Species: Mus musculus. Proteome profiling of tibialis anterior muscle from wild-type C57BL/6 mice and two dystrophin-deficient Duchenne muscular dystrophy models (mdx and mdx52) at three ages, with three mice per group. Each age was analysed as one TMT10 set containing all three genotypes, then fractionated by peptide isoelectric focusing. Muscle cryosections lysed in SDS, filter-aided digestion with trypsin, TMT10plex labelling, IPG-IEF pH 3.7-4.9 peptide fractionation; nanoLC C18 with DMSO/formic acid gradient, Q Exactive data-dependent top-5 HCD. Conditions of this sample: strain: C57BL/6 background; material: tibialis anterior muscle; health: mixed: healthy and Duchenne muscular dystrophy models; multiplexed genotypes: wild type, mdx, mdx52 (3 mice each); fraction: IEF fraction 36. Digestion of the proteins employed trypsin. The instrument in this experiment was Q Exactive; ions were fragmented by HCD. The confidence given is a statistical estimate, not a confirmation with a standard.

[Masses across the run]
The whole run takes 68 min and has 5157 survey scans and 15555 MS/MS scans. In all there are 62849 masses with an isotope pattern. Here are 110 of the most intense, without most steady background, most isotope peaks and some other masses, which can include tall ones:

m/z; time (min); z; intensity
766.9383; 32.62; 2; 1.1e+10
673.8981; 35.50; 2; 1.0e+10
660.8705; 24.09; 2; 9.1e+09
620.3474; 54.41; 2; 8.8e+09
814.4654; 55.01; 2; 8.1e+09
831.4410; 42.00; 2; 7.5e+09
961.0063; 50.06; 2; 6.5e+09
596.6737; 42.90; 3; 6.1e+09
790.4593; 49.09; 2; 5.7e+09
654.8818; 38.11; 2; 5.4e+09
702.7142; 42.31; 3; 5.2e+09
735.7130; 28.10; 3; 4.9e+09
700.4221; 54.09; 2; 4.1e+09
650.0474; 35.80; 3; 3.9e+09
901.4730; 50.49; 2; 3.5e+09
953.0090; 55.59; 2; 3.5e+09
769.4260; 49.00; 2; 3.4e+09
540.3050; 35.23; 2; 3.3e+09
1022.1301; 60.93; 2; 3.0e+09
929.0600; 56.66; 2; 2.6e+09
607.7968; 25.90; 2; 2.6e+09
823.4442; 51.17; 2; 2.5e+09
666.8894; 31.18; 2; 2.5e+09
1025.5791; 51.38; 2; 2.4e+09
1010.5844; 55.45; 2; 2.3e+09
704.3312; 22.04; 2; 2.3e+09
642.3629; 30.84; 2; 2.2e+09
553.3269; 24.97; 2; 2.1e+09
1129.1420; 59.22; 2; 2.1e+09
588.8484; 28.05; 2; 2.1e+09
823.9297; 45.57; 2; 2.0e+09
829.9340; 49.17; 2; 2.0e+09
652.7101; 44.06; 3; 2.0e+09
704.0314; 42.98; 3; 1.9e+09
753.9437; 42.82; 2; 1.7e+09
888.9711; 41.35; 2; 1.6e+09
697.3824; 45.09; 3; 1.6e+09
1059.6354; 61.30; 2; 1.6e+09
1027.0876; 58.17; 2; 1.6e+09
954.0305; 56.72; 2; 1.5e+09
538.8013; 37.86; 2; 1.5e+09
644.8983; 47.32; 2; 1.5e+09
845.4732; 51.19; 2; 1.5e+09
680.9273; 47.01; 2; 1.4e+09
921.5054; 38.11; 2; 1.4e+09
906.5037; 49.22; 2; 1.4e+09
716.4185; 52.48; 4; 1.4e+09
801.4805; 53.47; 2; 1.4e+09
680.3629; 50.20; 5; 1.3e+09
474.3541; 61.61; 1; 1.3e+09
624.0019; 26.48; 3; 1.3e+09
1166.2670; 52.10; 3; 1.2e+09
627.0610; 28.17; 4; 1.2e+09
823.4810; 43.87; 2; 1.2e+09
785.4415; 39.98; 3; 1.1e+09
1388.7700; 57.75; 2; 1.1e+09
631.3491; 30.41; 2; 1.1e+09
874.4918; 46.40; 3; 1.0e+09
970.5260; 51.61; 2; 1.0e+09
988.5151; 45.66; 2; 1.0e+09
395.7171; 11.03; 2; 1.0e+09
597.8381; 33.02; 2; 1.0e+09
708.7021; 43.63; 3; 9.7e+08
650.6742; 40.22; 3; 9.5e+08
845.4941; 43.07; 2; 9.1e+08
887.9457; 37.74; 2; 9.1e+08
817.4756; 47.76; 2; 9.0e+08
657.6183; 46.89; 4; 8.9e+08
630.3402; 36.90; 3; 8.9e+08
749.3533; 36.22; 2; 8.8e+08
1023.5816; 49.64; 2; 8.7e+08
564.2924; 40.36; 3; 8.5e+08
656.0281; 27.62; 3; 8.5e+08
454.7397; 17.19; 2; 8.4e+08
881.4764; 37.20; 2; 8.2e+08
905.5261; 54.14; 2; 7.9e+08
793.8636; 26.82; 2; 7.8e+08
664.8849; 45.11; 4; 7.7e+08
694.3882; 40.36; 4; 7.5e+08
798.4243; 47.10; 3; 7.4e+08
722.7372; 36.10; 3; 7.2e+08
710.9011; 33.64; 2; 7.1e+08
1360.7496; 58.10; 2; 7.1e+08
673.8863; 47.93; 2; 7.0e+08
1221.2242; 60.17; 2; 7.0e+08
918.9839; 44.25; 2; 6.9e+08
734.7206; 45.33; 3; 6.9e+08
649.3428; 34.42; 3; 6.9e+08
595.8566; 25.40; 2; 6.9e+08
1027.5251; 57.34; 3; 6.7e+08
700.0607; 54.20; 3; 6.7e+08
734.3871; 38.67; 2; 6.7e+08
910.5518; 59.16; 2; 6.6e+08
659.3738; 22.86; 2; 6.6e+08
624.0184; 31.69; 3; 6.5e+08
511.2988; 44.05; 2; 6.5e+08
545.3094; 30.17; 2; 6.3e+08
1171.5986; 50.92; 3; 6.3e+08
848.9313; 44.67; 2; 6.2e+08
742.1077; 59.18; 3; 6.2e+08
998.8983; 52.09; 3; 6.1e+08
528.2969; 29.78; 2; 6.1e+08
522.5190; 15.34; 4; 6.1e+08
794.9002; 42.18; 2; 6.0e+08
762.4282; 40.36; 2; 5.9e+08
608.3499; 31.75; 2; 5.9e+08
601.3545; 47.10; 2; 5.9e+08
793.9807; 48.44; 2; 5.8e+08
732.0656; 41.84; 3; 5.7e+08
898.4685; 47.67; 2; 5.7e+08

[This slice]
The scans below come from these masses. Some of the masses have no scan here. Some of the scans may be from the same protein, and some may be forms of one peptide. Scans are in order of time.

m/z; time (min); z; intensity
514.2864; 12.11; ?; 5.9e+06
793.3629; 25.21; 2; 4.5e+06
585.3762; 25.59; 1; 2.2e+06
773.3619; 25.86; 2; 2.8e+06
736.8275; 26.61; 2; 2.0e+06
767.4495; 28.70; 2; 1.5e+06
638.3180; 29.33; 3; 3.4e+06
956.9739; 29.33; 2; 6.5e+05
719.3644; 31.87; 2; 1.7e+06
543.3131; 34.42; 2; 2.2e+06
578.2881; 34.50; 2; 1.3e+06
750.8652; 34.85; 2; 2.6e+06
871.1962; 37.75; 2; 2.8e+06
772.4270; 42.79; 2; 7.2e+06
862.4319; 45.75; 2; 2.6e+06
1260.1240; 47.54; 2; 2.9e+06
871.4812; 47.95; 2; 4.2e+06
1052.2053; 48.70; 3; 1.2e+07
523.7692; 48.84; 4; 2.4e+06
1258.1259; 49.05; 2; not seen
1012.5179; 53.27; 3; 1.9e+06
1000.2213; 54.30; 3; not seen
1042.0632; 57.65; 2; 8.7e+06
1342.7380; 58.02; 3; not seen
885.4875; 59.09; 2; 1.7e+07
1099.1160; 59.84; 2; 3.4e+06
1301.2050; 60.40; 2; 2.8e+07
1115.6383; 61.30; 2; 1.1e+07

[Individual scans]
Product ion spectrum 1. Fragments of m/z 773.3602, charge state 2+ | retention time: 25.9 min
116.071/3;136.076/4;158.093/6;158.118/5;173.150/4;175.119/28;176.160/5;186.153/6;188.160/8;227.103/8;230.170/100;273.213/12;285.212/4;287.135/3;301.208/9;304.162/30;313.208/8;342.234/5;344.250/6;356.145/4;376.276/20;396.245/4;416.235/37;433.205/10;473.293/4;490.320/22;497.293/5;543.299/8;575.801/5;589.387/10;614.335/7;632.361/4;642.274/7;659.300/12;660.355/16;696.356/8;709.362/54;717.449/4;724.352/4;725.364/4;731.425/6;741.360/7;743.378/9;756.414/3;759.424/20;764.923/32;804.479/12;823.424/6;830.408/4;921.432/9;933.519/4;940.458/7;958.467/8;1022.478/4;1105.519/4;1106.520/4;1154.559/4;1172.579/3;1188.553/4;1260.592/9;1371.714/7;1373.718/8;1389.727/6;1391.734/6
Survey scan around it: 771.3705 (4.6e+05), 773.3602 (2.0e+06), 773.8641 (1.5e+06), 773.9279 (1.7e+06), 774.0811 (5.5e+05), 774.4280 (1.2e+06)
Candidate sequences: {"[+229.1629]-M[+15.9949]M[+15.9949]TYVPEEER": "confident"}
What each peak is: 230.170 (tag ion), 304.162 (y2+), 175.119 (y1+), 659.300 (y5+), 433.205 (y3+), 921.432 (y7+), 642.274 (y5-NH3+), 741.360 (prec-CH4SO++), 823.424 (b5-CH4SO+), 158.093 (y1-NH3+), 1022.478 (y8+), 1106.520 (y9-CH4SO+ isotope), 1105.519 (y9-CH4SO+), 136.076 (Imm-Y), 724.352 (b4-CH4SO+), 287.135 (y2-NH3+)

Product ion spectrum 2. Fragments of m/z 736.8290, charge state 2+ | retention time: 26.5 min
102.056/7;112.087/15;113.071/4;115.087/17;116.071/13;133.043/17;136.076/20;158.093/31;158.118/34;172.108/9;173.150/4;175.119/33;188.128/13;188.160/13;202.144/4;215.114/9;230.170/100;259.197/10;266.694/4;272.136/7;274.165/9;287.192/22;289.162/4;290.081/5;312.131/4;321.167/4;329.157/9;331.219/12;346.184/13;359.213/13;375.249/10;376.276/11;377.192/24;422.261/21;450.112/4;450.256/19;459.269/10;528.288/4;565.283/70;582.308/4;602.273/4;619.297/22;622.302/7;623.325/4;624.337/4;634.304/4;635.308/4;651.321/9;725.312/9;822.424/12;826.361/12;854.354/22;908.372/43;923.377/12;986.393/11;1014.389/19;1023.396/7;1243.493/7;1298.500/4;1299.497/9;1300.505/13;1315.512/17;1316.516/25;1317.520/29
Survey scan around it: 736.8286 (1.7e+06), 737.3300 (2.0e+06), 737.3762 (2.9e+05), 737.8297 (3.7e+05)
Candidate sequences: {"[+229.1629]-GYDC[+57.0215]EC[+57.0215]LGGGR": "confident"}
What each peak is: 230.170 (tag ion), 565.283 (b3+), 908.372 (y8+), 175.119 (y1+), 158.093 (y1-NH3+), 854.354 (b5+), 619.297 (y6+), 287.192 (b1+), 422.261 (a2+), 136.076 (Imm-Y), 1014.389 (b6+), 450.256 (b2+), 133.043 (Imm-C(cam)), 112.087 (Imm-R-NH3), 346.184 (y4+), 826.361 (a5+), 986.393 (a6+), 459.269 (y5+), 259.197 (a1+), 329.157 (y4-NH3+), 725.312 (b4+), 215.114 (y2-NH3+), 272.136 (y3-NH3+), 102.056 (Imm-E), 1023.396 (y9+), 290.081 (int(C[+57.0215]E)), 602.273 (y6-NH3+), 450.112 (int(C[+57.0215]EC[+57.0215])), 289.162 (y3+)

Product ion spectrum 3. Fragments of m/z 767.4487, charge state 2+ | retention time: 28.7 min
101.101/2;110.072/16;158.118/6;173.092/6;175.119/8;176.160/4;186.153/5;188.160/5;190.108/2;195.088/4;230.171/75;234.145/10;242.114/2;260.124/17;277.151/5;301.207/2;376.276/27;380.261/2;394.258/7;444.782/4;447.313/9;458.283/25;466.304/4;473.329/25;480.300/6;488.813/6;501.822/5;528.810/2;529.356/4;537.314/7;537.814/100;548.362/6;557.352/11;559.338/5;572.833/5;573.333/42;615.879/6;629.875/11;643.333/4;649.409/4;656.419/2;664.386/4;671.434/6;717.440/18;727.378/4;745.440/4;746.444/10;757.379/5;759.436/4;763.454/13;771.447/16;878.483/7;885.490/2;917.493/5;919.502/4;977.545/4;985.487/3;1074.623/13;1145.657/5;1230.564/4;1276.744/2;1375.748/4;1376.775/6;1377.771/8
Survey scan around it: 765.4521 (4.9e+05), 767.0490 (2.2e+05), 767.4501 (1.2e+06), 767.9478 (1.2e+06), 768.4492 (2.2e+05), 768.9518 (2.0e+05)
Candidate sequences: {"[+229.1629]-K[+100.0160]VVDNTTAK[+229.1629]": "fairly confident"}
What each peak is: 230.171 (tag ion), 376.276 (y1+), 458.283 (b1+), 771.447 (b4+), 763.454 (y5+), 557.352 (b2+), 447.313 (y2+), 878.483 (y6+), 548.362 (y3+), 745.440 (y5-H2O+), 529.356 (a2+), 977.545 (y7+), 649.409 (y4+), 885.490 (b5+), 656.419 (b3+)

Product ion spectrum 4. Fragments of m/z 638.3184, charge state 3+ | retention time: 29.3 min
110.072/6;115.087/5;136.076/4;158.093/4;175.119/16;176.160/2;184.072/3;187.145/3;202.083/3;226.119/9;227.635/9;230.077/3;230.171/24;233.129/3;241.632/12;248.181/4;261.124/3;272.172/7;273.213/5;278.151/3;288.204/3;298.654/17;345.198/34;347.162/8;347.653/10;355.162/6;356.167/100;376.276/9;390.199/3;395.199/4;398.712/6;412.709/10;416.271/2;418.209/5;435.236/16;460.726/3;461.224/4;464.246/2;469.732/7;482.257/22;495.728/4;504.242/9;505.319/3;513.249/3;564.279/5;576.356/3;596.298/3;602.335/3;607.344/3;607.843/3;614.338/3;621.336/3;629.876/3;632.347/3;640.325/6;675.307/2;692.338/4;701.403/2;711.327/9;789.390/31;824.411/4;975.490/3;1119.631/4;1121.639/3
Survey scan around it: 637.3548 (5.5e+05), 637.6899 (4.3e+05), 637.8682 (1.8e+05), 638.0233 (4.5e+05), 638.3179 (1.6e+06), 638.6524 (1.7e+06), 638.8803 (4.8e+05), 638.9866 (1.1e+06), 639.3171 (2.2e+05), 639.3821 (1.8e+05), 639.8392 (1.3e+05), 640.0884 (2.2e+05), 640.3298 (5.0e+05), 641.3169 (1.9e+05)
Candidate sequences: {"[+229.1629]-N[+0.9840]HNDLNSVPQEPYR": "confident"}
What each peak is: 356.167 (b4++), 345.198 (b1+), 789.390 (y6+), 230.171 (tag ion), 482.257 (b2+), 298.654 (b3++), 175.119 (y1+), 435.236 (y3+), 241.632 (b2++), 347.653 (b4-NH3++), 412.709 (b5++), 711.327 (b4+), 504.242 (b7-H2O++), 226.119 (int(PQ)), 347.162 (b4-H2O++), 469.732 (b6++), 110.072 (Imm-H), 355.162 (int(PQE)), 564.279 (y4+), 418.209 (y3-NH3+), 136.076 (Imm-Y), 692.338 (y5+), 395.199 (y6++), 158.093 (y1-NH3+), 824.411 (b5+), 460.726 (b6-H2O++), 202.083 (int(NS)), 233.129 (int(PY-CO)), 230.077 (int(ND)), 596.298 (b3+), 261.124 (int(PY)), 975.490 (y8+), 513.249 (b7++), 184.072 (int(NS-H2O)), 675.307 (y5-NH3+), 464.246 (b2-H2O+)

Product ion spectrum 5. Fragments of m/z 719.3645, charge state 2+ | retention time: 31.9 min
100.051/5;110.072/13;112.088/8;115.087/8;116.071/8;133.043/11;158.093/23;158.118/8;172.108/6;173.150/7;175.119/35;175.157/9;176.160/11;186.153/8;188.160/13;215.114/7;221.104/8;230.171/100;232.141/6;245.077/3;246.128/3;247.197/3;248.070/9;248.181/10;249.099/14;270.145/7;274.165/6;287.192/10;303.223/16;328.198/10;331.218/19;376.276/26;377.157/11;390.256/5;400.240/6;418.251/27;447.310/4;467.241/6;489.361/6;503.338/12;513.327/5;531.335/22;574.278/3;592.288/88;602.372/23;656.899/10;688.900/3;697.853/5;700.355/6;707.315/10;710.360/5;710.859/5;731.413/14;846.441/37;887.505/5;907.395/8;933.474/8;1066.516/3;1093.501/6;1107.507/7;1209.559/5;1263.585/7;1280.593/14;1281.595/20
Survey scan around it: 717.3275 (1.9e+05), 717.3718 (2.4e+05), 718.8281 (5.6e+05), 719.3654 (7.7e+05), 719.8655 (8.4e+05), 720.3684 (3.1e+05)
Candidate sequences: {"[+229.1629]-TSLAEDSC[+57.0215]LGR": "confident"}
What each peak is: 230.171 (tag ion), 592.288 (y5+), 846.441 (b6+), 175.119 (y1+), 418.251 (b2+), 602.372 (b4+), 158.093 (y1-NH3+), 531.335 (b3+), 331.218 (b1+), 303.223 (a1+), 731.413 (b5+), 503.338 (a3+), 133.043 (Imm-C(cam)), 328.198 (y3-NH3+), 707.315 (y6+), 248.070 (int(SC[+57.0215])), 933.474 (b7+), 907.395 (y8+), 112.088 (Imm-R-NH3), 215.114 (y2-NH3+), 1107.507 (y10+), 232.141 (y2+), 1093.501 (b8+), 400.240 (b2-H2O+), 390.256 (a2+), 710.859 (prec-H2O++ isotope), 513.327 (b3-H2O+), 710.360 (prec-H2O++), 245.077 (int(ED)), 574.278 (y5-H2O+)

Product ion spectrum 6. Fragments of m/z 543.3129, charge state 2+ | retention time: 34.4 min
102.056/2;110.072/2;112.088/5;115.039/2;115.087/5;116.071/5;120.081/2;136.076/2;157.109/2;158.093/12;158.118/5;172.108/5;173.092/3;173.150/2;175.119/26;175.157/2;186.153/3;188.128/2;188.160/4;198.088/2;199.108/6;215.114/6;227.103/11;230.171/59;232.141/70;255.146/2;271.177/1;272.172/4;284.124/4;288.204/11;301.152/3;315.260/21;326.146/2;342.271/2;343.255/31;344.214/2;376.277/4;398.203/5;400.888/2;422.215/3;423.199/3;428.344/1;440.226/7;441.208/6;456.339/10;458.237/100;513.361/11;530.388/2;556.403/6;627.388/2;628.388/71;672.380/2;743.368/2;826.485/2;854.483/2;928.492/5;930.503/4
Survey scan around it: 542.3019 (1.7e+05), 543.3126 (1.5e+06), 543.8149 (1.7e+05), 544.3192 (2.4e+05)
Candidate sequences: {"[+229.1629]-ILGDPEGR": "confident"}
What each peak is: 458.237 (y4+), 628.388 (b4+), 232.141 (y2+), 230.171 (tag ion), 343.255 (b1+), 175.119 (y1+), 315.260 (a1+), 158.093 (y1-NH3+), 513.361 (b3+), 227.103 (int(PE)), 456.339 (b2+), 440.226 (y4-H2O+), 441.208 (y4-NH3+), 215.114 (y2-NH3+), 199.108 (int(PE-CO)), 112.088 (Imm-R-NH3), 284.124 (int(PEG)), 102.056 (Imm-E), 743.368 (y7+), 157.109 (y1-H2O+), 826.485 (a6+), 854.483 (b6+), 428.344 (a2+)

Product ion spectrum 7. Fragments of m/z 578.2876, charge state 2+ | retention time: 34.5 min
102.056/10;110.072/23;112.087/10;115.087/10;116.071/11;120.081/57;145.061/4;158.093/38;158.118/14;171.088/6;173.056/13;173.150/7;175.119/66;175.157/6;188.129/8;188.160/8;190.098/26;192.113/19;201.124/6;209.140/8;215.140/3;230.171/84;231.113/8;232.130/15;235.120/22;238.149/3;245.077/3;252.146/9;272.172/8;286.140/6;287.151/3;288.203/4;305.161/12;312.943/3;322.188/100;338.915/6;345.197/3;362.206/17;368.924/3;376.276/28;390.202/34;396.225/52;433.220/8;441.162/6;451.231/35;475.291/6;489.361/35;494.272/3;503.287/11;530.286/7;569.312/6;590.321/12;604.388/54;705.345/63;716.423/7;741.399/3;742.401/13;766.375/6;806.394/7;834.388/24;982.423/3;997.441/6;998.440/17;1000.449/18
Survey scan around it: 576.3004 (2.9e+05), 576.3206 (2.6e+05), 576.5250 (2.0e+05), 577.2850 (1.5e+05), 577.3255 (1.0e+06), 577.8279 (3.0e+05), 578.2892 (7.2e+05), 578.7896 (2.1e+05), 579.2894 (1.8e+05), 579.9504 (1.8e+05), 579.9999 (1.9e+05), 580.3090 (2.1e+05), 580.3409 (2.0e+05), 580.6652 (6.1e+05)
Candidate sequences: {"[+229.1629]-C[+57.0215]LSDEFR": "confident"}
What each peak is: 322.188 (y2+), 230.171 (tag ion), 175.119 (y1+), 705.345 (b4+), 120.081 (Imm-F), 158.093 (y1-NH3+), 451.231 (y3+), 390.202 (b1+), 834.388 (b5+), 362.206 (a1+), 305.161 (y2-NH3+), 590.321 (b3+), 503.287 (b2+), 112.087 (Imm-R-NH3), 102.056 (Imm-E), 433.220 (y3-H2O+), 806.394 (a5+), 201.124 (int(LS)), 766.375 (y6+), 475.291 (a2+), 245.077 (int(DE))

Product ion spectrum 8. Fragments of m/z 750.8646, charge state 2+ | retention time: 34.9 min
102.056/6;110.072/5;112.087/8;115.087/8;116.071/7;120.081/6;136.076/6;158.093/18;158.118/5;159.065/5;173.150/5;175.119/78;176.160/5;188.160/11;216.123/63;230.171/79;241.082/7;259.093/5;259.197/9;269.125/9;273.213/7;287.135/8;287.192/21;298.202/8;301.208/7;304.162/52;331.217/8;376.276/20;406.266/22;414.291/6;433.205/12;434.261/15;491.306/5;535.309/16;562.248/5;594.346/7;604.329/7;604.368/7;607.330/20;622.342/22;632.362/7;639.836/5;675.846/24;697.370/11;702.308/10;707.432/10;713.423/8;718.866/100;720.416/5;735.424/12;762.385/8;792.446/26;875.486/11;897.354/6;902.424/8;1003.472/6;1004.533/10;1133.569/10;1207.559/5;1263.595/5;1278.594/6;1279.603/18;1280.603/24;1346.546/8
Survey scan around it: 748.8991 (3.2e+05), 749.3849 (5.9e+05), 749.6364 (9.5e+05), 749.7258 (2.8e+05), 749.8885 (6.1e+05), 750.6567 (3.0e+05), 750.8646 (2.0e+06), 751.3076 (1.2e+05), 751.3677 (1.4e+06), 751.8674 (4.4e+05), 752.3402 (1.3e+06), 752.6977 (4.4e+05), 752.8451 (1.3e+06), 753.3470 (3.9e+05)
Candidate sequences: {"[+229.1629]-GFTSLGM[+15.9949]EEER": "confident"}
What each peak is: 718.866 (prec-CH4SO++), 230.171 (tag ion), 175.119 (y1+), 304.162 (y2+), 792.446 (b6+), 622.342 (b4+), 406.266 (a2+), 287.192 (b1+), 158.093 (y1-NH3+), 535.309 (b3+), 434.261 (b2+), 433.205 (y3+), 735.424 (b5+), 875.486 (b7-CH4SO+), 702.308 (y6-CH4SO+), 707.432 (a5+), 1004.533 (b8-CH4SO+), 1133.569 (b9-CH4SO+), 259.197 (a1+), 112.087 (Imm-R-NH3), 902.424 (y8-CH4SO+), 287.135 (y2-NH3+), 604.329 (b4-H2O+), 594.346 (a4+), 102.056 (Imm-E), 1003.472 (y9-CH4SO+), 120.081 (Imm-F), 562.248 (y4+)

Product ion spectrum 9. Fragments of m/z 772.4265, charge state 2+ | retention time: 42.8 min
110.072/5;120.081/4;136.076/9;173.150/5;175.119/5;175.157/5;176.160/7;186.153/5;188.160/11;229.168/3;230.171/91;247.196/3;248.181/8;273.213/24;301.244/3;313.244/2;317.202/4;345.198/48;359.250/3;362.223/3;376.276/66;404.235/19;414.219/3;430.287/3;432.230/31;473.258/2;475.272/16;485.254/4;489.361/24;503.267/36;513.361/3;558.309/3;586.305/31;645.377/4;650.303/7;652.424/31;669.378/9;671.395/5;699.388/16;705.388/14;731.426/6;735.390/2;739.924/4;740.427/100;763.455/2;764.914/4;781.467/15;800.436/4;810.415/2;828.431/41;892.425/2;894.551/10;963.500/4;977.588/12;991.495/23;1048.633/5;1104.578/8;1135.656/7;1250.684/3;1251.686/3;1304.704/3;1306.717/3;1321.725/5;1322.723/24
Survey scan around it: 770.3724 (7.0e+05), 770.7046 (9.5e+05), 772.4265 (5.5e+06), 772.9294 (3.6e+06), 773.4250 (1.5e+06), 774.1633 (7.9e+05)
Candidate sequences: {"[+229.1629]-DSAM[+15.9949]LEYLK[+229.1629]": "confident"}
What each peak is: 740.427 (prec-CH4SO++), 230.171 (tag ion), 376.276 (y1+), 345.198 (b1+), 828.431 (b6-CH4SO+), 503.267 (b3+), 652.424 (y3+), 432.230 (b2+), 586.305 (b4-CH4SO+), 489.361 (y2+), 991.495 (b7-CH4SO+), 404.235 (a2+), 699.388 (b5-CH4SO+), 475.272 (a3+), 781.467 (y4+), 977.588 (y6-CH4SO+), 894.551 (y5+), 136.076 (Imm-Y), 1104.578 (b8-CH4SO+), 650.303 (b4+), 1135.656 (y8-CH4SO+), 1048.633 (y7-CH4SO+), 317.202 (a1+), 485.254 (b3-H2O+), 359.250 (y1-NH3+), 414.219 (b2-H2O+), 763.455 (y4-H2O+), 892.425 (b6+)

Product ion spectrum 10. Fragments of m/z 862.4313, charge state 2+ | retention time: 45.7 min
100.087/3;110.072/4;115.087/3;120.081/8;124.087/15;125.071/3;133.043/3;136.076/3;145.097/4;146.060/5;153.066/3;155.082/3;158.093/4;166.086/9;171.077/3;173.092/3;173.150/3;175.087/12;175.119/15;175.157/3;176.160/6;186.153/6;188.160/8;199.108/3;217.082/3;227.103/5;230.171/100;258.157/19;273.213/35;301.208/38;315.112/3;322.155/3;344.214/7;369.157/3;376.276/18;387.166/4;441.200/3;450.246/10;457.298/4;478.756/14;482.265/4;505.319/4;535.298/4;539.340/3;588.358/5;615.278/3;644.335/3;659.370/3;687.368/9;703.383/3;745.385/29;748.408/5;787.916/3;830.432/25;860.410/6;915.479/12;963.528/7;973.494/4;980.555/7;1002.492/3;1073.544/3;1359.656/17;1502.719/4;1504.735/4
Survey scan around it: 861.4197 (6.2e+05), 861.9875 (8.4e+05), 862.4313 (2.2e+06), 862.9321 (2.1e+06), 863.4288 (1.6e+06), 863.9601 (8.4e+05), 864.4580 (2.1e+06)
Candidate sequences: {"[+229.1629]-APSW[+15.9949]IDTGLSEM[+15.9949]R": "tentative", "[+229.1629]-AP[+15.9949]SWIDTGLSEM[+15.9949]R": "doubtful"}
Too few site-determining ions to place the modification firmly.
What each peak is (best match): 230.171 (tag ion), 301.208 (b1+), 273.213 (a1+), 745.385 (y7-CH4SO+), 830.432 (prec-CH4SO++), 258.157 (y2-CH4SO+), 1359.656 (y12-CH4SO+), 175.119 (y1+), 915.479 (b6+), 687.368 (b4+), 860.410 (y8-CH4SO+), 158.093 (y1-NH3+), 387.166 (int(PSW[+15.9949])), 973.494 (y9-CH4SO+), 457.298 (a3+), 659.370 (a4+), 644.335 (y6-CH4SO+), 322.155 (y2+), 615.278 (int(PSW[+15.9949]ID)), 369.157 (int(PSW[+15.9949]-H2O)), 1073.544 (b8+)

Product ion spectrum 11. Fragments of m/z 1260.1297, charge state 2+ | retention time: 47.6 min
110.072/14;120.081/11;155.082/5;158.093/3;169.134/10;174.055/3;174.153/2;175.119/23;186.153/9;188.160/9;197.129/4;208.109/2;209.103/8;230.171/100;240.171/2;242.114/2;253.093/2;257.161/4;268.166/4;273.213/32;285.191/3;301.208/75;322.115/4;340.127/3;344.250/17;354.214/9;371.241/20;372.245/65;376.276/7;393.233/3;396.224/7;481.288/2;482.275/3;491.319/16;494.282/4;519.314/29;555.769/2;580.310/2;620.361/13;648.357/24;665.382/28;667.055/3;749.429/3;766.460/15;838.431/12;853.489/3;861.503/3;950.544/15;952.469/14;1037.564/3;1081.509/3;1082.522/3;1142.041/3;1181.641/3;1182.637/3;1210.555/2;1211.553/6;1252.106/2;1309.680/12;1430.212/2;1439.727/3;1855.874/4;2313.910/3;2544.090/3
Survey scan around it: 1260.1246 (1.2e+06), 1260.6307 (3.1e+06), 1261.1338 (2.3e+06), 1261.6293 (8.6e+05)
Candidate sequences: {"[+229.1629]-AAFEW[+3.9949]NEEGAGSSPSPGLQPVR": "fairly confident"}
What each peak is: 230.171 (tag ion), 301.208 (b1+), 372.245 (b2+), 273.213 (a1+), 519.314 (b3+), 648.357 (b4+), 175.119 (y1+), 371.241 (y3+), 344.250 (a2+), 491.319 (a3+), 766.460 (y7+), 950.544 (y9+), 952.469 (b6+), 620.361 (a4+), 838.431 (b5+), 1309.680 (y14+), 120.081 (Imm-F), 169.134 (int(PV-CO)), 354.214 (y3-NH3+), 396.224 (int(PGLQ)), 155.082 (int(PG)), 268.166 (int(PGL)), 197.129 (int(PV)), 257.161 (y2-NH3+), 749.429 (y7-NH3+), 853.489 (y8+), 158.093 (y1-NH3+), 482.275 (y4-NH3+), 1082.522 (b7+ isotope), 1081.509 (b7+), 1210.555 (b8+), 481.288 (y4-H2O+), 580.310 (int(PSPGLQ)), 242.114 (int(SPG))

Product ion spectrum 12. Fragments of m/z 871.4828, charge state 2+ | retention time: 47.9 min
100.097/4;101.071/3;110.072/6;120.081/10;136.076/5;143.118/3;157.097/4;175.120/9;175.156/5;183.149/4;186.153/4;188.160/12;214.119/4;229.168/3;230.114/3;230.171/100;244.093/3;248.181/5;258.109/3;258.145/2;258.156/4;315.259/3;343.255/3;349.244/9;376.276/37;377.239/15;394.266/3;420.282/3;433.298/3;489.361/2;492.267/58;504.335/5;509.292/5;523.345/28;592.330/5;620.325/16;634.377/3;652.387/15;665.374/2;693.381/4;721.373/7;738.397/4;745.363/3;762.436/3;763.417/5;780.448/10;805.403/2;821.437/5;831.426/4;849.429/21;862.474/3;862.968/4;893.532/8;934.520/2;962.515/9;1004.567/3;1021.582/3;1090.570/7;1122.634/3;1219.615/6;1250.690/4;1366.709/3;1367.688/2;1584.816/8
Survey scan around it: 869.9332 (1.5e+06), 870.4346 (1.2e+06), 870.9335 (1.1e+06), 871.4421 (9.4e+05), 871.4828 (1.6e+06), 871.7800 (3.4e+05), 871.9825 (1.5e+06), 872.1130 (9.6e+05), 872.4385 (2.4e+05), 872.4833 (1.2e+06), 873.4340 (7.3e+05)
Candidate sequences: {"[+229.1629]-FDQTQIQEFK[+229.1629]": "confident"}
What each peak is: 230.171 (tag ion), 492.267 (b2+), 376.276 (y1+), 523.345 (y2+), 849.429 (b5+), 620.325 (b3+), 652.387 (y3+), 377.239 (b1+), 120.081 (Imm-F), 780.448 (y4+), 962.515 (b6+), 349.244 (a1+), 893.532 (y5+), 721.373 (b4+), 1090.570 (b7+), 1219.615 (b8+), 592.330 (a3+), 821.437 (a5+), 763.417 (y4-NH3+), 693.381 (a4+), 862.968 (prec-NH3++), 831.426 (b5-H2O+), 1250.690 (y8+), 258.109 (int(QE)), 1004.567 (y6-NH3+), 1122.634 (y7+), 101.071 (Imm-Q), 244.093 (int(DQ)), 230.114 (int(QT)), 1021.582 (y6+), 634.377 (y3-H2O+), 862.474 (prec-H2O++), 762.436 (y4-H2O+), 934.520 (a6+)

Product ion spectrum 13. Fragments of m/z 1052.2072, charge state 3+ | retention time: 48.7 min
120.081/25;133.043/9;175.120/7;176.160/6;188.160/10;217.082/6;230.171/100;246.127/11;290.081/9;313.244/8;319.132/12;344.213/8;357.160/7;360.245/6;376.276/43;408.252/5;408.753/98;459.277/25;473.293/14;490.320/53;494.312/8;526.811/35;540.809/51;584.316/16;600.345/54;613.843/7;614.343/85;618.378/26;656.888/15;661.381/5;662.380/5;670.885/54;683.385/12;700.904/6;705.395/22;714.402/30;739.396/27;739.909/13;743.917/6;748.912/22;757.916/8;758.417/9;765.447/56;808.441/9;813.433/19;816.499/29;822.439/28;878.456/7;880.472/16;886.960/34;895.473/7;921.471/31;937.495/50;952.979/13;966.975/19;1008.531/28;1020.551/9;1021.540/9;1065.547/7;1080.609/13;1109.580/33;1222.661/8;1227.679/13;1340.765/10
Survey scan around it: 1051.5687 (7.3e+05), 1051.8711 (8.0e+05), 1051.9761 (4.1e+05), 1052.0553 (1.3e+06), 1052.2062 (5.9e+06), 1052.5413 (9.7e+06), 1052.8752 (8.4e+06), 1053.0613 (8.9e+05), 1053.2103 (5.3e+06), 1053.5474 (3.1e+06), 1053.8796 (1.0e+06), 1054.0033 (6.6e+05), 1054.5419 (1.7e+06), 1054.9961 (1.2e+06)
Candidate sequences: {"[+229.1629]-NK[+229.1629]DTYFLSSEEC[+57.0215]ITAGDFQNK[+229.1629]": "confident"}
What each peak is: 230.171 (tag ion), 408.753 (b3++), 614.343 (b6++), 765.447 (y4+), 670.885 (b7++), 490.320 (y2+), 540.809 (b5++), 937.495 (y6+), 376.276 (y1+), 886.960 (b11++), 1109.580 (y8+), 714.402 (b8++), 816.499 (b3+), 1008.531 (y7+), 822.439 (b10++), 618.378 (y3+), 459.277 (b4++), 120.081 (Imm-F), 748.912 (b9-H2O++), 705.395 (b8-H2O++), 813.433 (b10-H2O++), 966.975 (b12++), 880.472 (y5+), 473.293 (y2-NH3+), 1227.679 (b6+), 1080.609 (b5+), 1340.765 (b7+), 290.081 (int(EC[+57.0215])), 133.043 (Imm-C(cam)), 758.417 (b9++ isotope), 1222.661 (y9+), 757.916 (b9++), 344.213 (b1+), 217.082 (int(DT))

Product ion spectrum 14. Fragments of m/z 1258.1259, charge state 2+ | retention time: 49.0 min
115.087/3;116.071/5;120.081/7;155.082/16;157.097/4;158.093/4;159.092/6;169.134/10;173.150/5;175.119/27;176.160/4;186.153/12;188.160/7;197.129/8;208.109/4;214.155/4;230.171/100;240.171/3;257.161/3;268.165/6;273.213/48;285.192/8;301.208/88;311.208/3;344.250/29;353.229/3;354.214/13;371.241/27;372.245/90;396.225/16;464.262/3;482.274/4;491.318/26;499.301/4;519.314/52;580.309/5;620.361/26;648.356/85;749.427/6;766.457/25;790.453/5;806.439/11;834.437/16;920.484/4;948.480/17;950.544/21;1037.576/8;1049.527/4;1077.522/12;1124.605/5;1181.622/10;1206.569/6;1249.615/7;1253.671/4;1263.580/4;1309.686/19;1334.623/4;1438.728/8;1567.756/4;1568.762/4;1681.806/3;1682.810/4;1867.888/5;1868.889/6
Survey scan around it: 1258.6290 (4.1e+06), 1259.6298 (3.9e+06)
Relative to scan 11, the neutral mass is about 4.01 Da lighter. The peaks in common include that scan's b2+, b3+, b4+, y1+, y3+, y7+, y9+ and y14+. Moved by the same mass: scan 11's b5+ to 834.437, b6+ to 948.480, b7+ to 1077.522, b8+ to 1206.569.
Candidate sequences: {"[+229.1629]-AAFEWNEEGAGSSPSPGLQPVR": "confident"}
What each peak is: 230.171 (tag ion), 372.245 (b2+), 301.208 (b1+), 648.356 (b4+), 519.314 (b3+), 273.213 (a1+), 344.250 (a2+), 175.119 (y1+), 371.241 (y3+), 491.318 (a3+), 620.361 (a4+), 766.457 (y7+), 950.544 (y9+), 1309.686 (y14+), 948.480 (b6+), 834.437 (b5+), 155.082 (int(PG)), 396.225 (int(PGLQ)), 354.214 (y3-NH3+), 1077.522 (b7+), 806.439 (a5+), 1181.622 (y12+), 169.134 (int(PV-CO)), 1438.728 (y15+), 1037.576 (y10+), 197.129 (int(PV)), 1249.615 (prec-NH3++), 120.081 (Imm-F), 159.092 (Imm-W), 1206.569 (b8+), 749.427 (y7-NH3+), 1868.889 (y18+ isotope), 268.165 (int(PGL)), 580.309 (int(PSPGLQ)), 1124.605 (y11+), 1867.888 (y18+), 158.093 (y1-NH3+), 1682.810 (y17+ isotope), 1263.580 (b9+), 1049.527 (a7+), 1334.623 (b10+), 499.301 (y4+), 482.274 (y4-NH3+), 920.484 (a6+), 257.161 (y2-NH3+), 1681.806 (y17+), 353.229 (y3-H2O+)

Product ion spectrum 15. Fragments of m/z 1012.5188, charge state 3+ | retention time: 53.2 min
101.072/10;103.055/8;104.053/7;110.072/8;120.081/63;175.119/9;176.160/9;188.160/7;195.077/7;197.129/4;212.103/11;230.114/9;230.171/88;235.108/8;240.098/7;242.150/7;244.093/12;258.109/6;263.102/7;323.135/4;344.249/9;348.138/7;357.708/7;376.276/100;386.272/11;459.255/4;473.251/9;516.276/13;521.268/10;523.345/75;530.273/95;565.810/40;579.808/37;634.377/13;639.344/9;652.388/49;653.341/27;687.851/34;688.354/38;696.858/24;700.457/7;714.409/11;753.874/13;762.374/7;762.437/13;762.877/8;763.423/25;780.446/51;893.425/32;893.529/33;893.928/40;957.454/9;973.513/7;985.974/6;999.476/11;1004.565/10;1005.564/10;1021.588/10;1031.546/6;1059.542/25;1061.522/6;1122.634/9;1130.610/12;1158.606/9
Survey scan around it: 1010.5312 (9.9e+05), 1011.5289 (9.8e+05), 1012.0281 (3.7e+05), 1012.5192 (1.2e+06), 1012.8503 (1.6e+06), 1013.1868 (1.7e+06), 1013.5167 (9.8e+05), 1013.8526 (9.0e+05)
Against scan 12, the neutral mass is about 1293.58 Da heavier. The peaks in common include scan 12's y1+, y2+, y3+, y4+, y5+, y6+ and y7+.
Candidate sequences: {"[+229.1629]-RAGAEGSSNVFSMFDQTQIQEFK[+229.1629]": "confident"}
What each peak is: 376.276 (y1+), 530.273 (b9++), 230.171 (tag ion), 523.345 (y2+), 120.081 (Imm-F), 780.446 (y4+), 652.388 (y3+), 893.928 (b15++ isotope), 688.354 (b12-H2O++ isotope), 579.808 (b10++), 687.851 (b12-H2O++), 893.529 (y5+), 893.425 (b15++), 653.341 (b11++), 1059.542 (b9+), 763.423 (y4-NH3+), 696.858 (b12++), 634.377 (y3-H2O+), 762.437 (y4-H2O+), 244.093 (int(DQ)), 1130.610 (a10+), 212.103 (int(QT-H2O)), 714.409 (b5+), 386.272 (b1+), 101.072 (Imm-Q), 1005.564 (y6-NH3+ isotope), 521.268 (b9-H2O++), 1004.565 (y6-NH3+), 1021.588 (y6+), 1122.634 (y7+), 473.251 (b8++), 230.114 (int(QT)), 1158.606 (b10+), 957.454 (b16++), 762.877 (b13++ isotope), 235.108 (int(FS)), 104.053 (Imm-M), 357.708 (b5++), 263.102 (int(FD)), 242.150 (int(QI)), 240.098 (int(QE-H2O)), 762.374 (b13++), 258.109 (int(QE)), 1031.546 (a9+)

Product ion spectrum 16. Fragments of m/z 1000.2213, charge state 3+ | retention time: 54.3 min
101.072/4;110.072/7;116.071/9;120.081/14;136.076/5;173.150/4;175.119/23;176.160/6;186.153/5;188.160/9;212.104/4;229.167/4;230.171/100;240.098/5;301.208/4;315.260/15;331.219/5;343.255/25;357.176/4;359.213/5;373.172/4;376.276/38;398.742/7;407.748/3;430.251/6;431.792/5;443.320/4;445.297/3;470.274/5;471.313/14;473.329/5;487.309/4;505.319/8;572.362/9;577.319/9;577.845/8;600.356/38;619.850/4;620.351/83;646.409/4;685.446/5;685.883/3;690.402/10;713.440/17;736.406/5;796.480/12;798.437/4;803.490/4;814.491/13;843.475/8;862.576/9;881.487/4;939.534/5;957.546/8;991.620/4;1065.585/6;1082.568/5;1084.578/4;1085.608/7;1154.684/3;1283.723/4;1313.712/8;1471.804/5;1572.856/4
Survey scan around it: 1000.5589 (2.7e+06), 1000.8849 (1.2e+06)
Candidate sequences: {"[+229.1629]-IQEITE[+14.0157]QLDITTSEYEK[+229.1629]EK[+229.1629]": "fairly confident"}
What each peak is: 230.171 (tag ion), 600.356 (b3+), 376.276 (y1+), 343.255 (b1+), 713.440 (b4+), 315.260 (a1+), 471.313 (b2+), 814.491 (b5+), 796.480 (b5-H2O+), 862.576 (y3+), 572.362 (a3+), 505.319 (y2+), 1313.712 (b9+), 843.475 (y10++), 577.845 (y5++), 957.546 (b6+), 1085.608 (b7+), 136.076 (Imm-Y), 431.792 (y3++), 736.406 (y8++), 939.534 (b6-H2O+), 1471.804 (y8+), 685.446 (a4+), 101.072 (Imm-Q), 991.620 (y4+), 373.172 (int(TE[+14.0157]Q)), 443.320 (a2+), 1283.723 (y6+), 357.176 (int(QLD)), 1572.856 (y9+), 1084.578 (y14-NH3++), 487.309 (y2-H2O+), 1154.684 (y5+), 685.883 (y7++)

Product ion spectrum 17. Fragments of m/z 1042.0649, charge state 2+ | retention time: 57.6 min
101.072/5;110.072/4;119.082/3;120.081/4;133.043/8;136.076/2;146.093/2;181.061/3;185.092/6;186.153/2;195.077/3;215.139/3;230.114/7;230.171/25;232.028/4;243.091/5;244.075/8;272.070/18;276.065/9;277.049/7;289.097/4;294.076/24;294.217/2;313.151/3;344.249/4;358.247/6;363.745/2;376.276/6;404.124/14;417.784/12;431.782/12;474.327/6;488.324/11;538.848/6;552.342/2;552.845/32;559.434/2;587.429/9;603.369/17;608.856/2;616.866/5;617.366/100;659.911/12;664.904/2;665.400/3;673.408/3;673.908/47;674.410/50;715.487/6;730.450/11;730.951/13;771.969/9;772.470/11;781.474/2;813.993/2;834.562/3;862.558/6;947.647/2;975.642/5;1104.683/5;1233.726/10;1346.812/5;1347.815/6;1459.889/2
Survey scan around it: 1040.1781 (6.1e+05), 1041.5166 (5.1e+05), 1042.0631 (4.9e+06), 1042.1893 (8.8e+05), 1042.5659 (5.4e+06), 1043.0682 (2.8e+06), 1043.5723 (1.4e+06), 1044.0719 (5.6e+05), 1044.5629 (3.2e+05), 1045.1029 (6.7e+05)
Candidate sequences: {"[+229.1629]-K[+229.1629]QFLEELLTTQC[+57.0215]D": "confident"}
What each peak is: 617.366 (b6++), 674.410 (b7++ isotope), 673.908 (b7++), 230.171 (tag ion), 294.076 (y2+), 404.124 (y3-H2O+), 730.951 (b8++ isotope), 772.470 (b9-H2O++ isotope), 730.450 (b8++), 1233.726 (b6+), 771.969 (b9-H2O++), 276.065 (y2-H2O+), 587.429 (b1+), 133.043 (Imm-C(cam)), 230.114 (int(TQ)), 1347.815 (b7+ isotope), 715.487 (b2+), 862.558 (b3+), 1346.812 (b7+), 1104.683 (b5+), 975.642 (b4+), 101.072 (Imm-Q), 120.081 (Imm-F), 289.097 (int(QC[+57.0215])), 834.562 (a3+), 665.400 (b7-NH3++), 215.139 (int(LT)), 947.647 (a4+), 1459.889 (b8+), 664.904 (b7-H2O++), 608.856 (b6-NH3++), 559.434 (a1+)

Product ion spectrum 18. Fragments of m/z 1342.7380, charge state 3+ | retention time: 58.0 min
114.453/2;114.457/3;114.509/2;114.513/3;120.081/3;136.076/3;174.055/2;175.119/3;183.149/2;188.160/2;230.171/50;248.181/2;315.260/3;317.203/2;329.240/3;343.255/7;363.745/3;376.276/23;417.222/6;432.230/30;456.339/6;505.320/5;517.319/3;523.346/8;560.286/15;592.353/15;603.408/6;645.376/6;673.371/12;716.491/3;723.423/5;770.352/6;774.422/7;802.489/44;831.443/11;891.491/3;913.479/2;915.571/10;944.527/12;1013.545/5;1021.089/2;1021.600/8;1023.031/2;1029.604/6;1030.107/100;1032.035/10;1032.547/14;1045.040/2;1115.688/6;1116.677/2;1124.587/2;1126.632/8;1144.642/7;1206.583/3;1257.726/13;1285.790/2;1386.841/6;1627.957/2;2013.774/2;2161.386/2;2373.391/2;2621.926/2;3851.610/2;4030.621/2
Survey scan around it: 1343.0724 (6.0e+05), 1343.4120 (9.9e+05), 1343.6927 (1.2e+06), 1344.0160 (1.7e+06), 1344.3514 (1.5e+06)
Candidate sequences: no reliable match

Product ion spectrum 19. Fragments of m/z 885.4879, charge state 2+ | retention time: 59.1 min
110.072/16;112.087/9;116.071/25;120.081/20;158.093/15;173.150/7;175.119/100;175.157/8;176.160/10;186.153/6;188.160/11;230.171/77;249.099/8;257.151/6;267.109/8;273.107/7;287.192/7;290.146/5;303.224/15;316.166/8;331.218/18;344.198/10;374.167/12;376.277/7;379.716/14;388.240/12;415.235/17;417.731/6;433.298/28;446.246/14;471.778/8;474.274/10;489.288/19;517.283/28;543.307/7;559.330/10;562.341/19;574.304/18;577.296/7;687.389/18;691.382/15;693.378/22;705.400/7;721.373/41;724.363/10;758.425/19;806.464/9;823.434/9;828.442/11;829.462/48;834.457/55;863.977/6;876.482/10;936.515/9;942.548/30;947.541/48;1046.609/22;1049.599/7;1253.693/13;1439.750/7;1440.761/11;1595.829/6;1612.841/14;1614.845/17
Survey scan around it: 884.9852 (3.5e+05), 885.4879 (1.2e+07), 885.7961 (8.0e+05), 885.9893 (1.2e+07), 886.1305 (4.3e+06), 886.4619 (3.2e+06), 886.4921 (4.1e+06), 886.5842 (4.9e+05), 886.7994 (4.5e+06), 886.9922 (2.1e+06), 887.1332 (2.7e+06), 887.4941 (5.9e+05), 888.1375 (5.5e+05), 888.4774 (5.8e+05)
Candidate sequences: {"[+229.1629]-TGEGFLLVFSVTDR": "confident"}
What each peak is: 175.119 (y1+), 230.171 (tag ion), 834.457 (b6+), 947.541 (b7+), 721.373 (b5+), 517.283 (b3+), 1046.609 (b8+), 693.378 (a5+), 120.081 (Imm-F), 489.288 (a3+), 331.218 (b1+), 574.304 (b4+), 303.224 (a1+), 158.093 (y1-NH3+), 1253.693 (y11+), 388.240 (b2+), 374.167 (y3-NH3+), 1440.761 (y13+ isotope), 724.363 (y6+), 876.482 (prec-H2O++), 936.515 (y8+), 806.464 (a6+), 112.087 (Imm-R-NH3), 823.434 (y7+), 1439.750 (y13+), 577.296 (y5+), 1049.599 (y9+), 290.146 (y2+)

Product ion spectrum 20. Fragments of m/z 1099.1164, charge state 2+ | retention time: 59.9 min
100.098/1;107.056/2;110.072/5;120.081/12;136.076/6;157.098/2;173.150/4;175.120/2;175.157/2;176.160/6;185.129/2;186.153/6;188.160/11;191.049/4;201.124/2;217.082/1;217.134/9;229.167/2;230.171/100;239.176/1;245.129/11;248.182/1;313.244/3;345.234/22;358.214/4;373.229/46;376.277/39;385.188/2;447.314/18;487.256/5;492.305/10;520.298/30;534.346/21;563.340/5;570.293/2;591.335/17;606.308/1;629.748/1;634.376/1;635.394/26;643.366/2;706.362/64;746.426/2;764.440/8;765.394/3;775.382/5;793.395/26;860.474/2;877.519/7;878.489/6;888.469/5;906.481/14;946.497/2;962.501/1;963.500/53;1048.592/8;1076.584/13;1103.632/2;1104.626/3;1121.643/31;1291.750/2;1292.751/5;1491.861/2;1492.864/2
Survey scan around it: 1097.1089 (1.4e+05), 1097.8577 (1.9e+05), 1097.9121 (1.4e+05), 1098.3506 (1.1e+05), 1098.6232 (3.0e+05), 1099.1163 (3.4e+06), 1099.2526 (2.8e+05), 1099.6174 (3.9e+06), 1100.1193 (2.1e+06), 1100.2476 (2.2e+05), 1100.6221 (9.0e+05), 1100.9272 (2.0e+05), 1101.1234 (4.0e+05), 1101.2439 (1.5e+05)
Candidate sequences: {"[+229.1629]-E[+14.0157]FADSLGIPFLETSAK[+229.1629]": "fairly confident"}
What each peak is: 230.171 (tag ion), 706.362 (b4+), 963.500 (b7+), 373.229 (b1+), 376.277 (y1+), 1121.643 (y8+), 520.298 (b2+), 635.394 (y4+), 793.395 (b5+), 345.234 (a1+), 534.346 (y3+), 447.314 (y2+), 591.335 (b3+), 906.481 (b6+), 1076.584 (b8+), 120.081 (Imm-F), 245.129 (int(PF)), 492.305 (a2+), 217.134 (int(PF-CO)), 1048.592 (a8+), 764.440 (y5+), 877.519 (y6+), 878.489 (a6+), 487.256 (int(PFLE)), 775.382 (b5-H2O+), 888.469 (b6-H2O+), 563.340 (a3+), 358.214 (int(IPF)), 1104.626 (y8-NH3+), 1103.632 (y8-H2O+), 1291.750 (y10+), 201.124 (int(SL)), 1492.864 (y12+ isotope), 1491.861 (y12+)

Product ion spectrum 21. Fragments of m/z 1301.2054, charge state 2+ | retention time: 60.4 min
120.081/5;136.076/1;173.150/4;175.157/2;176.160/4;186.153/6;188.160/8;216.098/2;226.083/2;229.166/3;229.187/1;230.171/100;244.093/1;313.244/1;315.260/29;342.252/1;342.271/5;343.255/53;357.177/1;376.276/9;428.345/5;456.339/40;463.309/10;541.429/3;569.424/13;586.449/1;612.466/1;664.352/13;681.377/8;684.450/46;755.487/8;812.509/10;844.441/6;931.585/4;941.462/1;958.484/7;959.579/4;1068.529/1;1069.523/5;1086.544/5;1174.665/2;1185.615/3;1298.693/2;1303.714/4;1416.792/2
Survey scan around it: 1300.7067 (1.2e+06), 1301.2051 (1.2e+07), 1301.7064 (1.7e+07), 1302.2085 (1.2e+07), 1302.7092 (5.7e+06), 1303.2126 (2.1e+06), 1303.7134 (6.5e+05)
Candidate sequences: no peptide assigned

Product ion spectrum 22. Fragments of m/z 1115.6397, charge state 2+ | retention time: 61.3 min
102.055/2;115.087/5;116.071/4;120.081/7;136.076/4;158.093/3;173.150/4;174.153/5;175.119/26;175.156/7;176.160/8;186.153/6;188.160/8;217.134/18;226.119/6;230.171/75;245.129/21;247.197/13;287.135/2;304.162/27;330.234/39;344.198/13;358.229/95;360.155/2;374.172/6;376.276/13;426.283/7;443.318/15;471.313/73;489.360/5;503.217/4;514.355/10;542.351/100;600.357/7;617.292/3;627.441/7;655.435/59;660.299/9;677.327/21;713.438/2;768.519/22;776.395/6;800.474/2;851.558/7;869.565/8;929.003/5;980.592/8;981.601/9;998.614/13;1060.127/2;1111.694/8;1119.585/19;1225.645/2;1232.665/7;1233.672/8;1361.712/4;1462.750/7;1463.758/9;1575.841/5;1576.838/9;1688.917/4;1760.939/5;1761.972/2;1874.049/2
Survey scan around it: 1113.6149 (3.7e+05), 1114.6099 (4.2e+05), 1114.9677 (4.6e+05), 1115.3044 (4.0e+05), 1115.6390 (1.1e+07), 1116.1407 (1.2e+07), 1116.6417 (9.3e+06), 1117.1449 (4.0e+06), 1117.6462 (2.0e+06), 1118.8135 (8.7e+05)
Candidate sequences: {"[+229.1629]-QLAILTELPFVVPFEER": "confident"}
What each peak is: 542.351 (b3+), 358.229 (b1+), 230.171 (tag ion), 471.313 (b2+), 655.435 (b4+), 330.234 (a1+), 304.162 (y2+), 175.119 (y1+), 768.519 (b5+), 245.129 (int(PF)), 677.327 (y5+), 1119.585 (y9+), 217.134 (int(PF-CO)), 443.318 (a2+), 998.614 (b7+), 344.198 (int(PFV)), 514.355 (a3+), 660.299 (y5-NH3+), 1576.838 (y13+ isotope), 981.601 (b7-H2O+ isotope), 1463.758 (y12+ isotope), 1111.694 (b8+), 980.592 (b7-H2O+), 869.565 (b6+), 1233.672 (y10+ isotope), 1232.665 (y10+), 120.081 (Imm-F), 851.558 (b6-H2O+), 627.441 (a4+), 1462.750 (y12+), 374.172 (int(PFE)), 776.395 (y6+), 1575.841 (y13+), 503.217 (int(PFEE)), 1361.712 (y11+), 1688.917 (y14+), 158.093 (y1-NH3+), 287.135 (y2-NH3+), 102.055 (Imm-E)

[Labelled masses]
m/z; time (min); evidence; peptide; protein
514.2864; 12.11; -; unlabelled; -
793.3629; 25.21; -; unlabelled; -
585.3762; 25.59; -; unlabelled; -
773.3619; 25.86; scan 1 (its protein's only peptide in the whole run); [+229.1629]-M[+15.9949]M[+15.9949]TYVPEEER; Tor3a (rests on one peptide)
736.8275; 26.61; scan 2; [+229.1629]-GYDC[+57.0215]EC[+57.0215]LGGGR; Phpt1
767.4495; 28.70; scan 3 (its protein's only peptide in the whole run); [+229.1629]-K[+100.0160]VVDNTTAK[+229.1629]; Rab1b (rests on one peptide)
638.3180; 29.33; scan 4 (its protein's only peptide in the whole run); [+229.1629]-N[+0.9840]HNDLNSVPQEPYR; Gaa (rests on one peptide)
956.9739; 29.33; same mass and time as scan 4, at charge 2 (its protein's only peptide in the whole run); [+229.1629]-N[+0.9840]HNDLNSVPQEPYR; Gaa (rests on one peptide)
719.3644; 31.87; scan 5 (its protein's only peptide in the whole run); [+229.1629]-TSLAEDSC[+57.0215]LGR; Nfatc2 (rests on one peptide)
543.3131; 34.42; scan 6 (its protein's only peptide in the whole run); [+229.1629]-ILGDPEGR; Hspg2 (rests on one peptide)
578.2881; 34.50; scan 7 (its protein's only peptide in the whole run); [+229.1629]-C[+57.0215]LSDEFR; Zmynd11 (rests on one peptide)
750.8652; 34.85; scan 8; [+229.1629]-GFTSLGM[+15.9949]EEER; Cog3
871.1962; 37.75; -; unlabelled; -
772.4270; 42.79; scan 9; [+229.1629]-DSAM[+15.9949]LEYLK[+229.1629]; Ezr
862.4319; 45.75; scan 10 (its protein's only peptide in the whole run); [+229.1629]-APSW[+15.9949]IDTGLSEM[+15.9949]R (only a guess); Cryab, if the peptide is right (rests on one peptide)
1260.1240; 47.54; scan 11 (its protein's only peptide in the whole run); [+229.1629]-AAFEW[+3.9949]NEEGAGSSPSPGLQPVR; Serpinf1 (rests on one peptide)
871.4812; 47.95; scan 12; [+229.1629]-FDQTQIQEFK[+229.1629]; Myl11
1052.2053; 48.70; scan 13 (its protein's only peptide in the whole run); [+229.1629]-NK[+229.1629]DTYFLSSEEC[+57.0215]ITAGDFQNK[+229.1629]; Nploc4 (rests on one peptide)
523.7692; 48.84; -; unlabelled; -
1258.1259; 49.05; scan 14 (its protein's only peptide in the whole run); [+229.1629]-AAFEWNEEGAGSSPSPGLQPVR; Serpinf1 (rests on one peptide)
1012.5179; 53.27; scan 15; [+229.1629]-RAGAEGSSNVFSMFDQTQIQEFK[+229.1629]; Myl11
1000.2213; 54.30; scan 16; [+229.1629]-IQEITE[+14.0157]QLDITTSEYEK[+229.1629]EK[+229.1629]; Hspd1
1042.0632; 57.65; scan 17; [+229.1629]-K[+229.1629]QFLEELLTTQC[+57.0215]D; Myl11
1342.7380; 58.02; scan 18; unlabelled; -
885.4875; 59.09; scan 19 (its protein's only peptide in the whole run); [+229.1629]-TGEGFLLVFSVTDR; Rras2 (rests on one peptide)
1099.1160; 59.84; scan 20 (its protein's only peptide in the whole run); [+229.1629]-E[+14.0157]FADSLGIPFLETSAK[+229.1629]; Rab1a (rests on one peptide)
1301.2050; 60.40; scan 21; unlabelled; -
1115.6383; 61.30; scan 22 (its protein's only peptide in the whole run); [+229.1629]-QLAILTELPFVVPFEER; Ube3c (rests on one peptide)

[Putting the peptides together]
- Scans 12, 15 and 17: 3 peptides of Myosin regulatory light chain 11 (Myl11, P97457). These scans cover residues 9-31 and 117-129 of its 169 residues.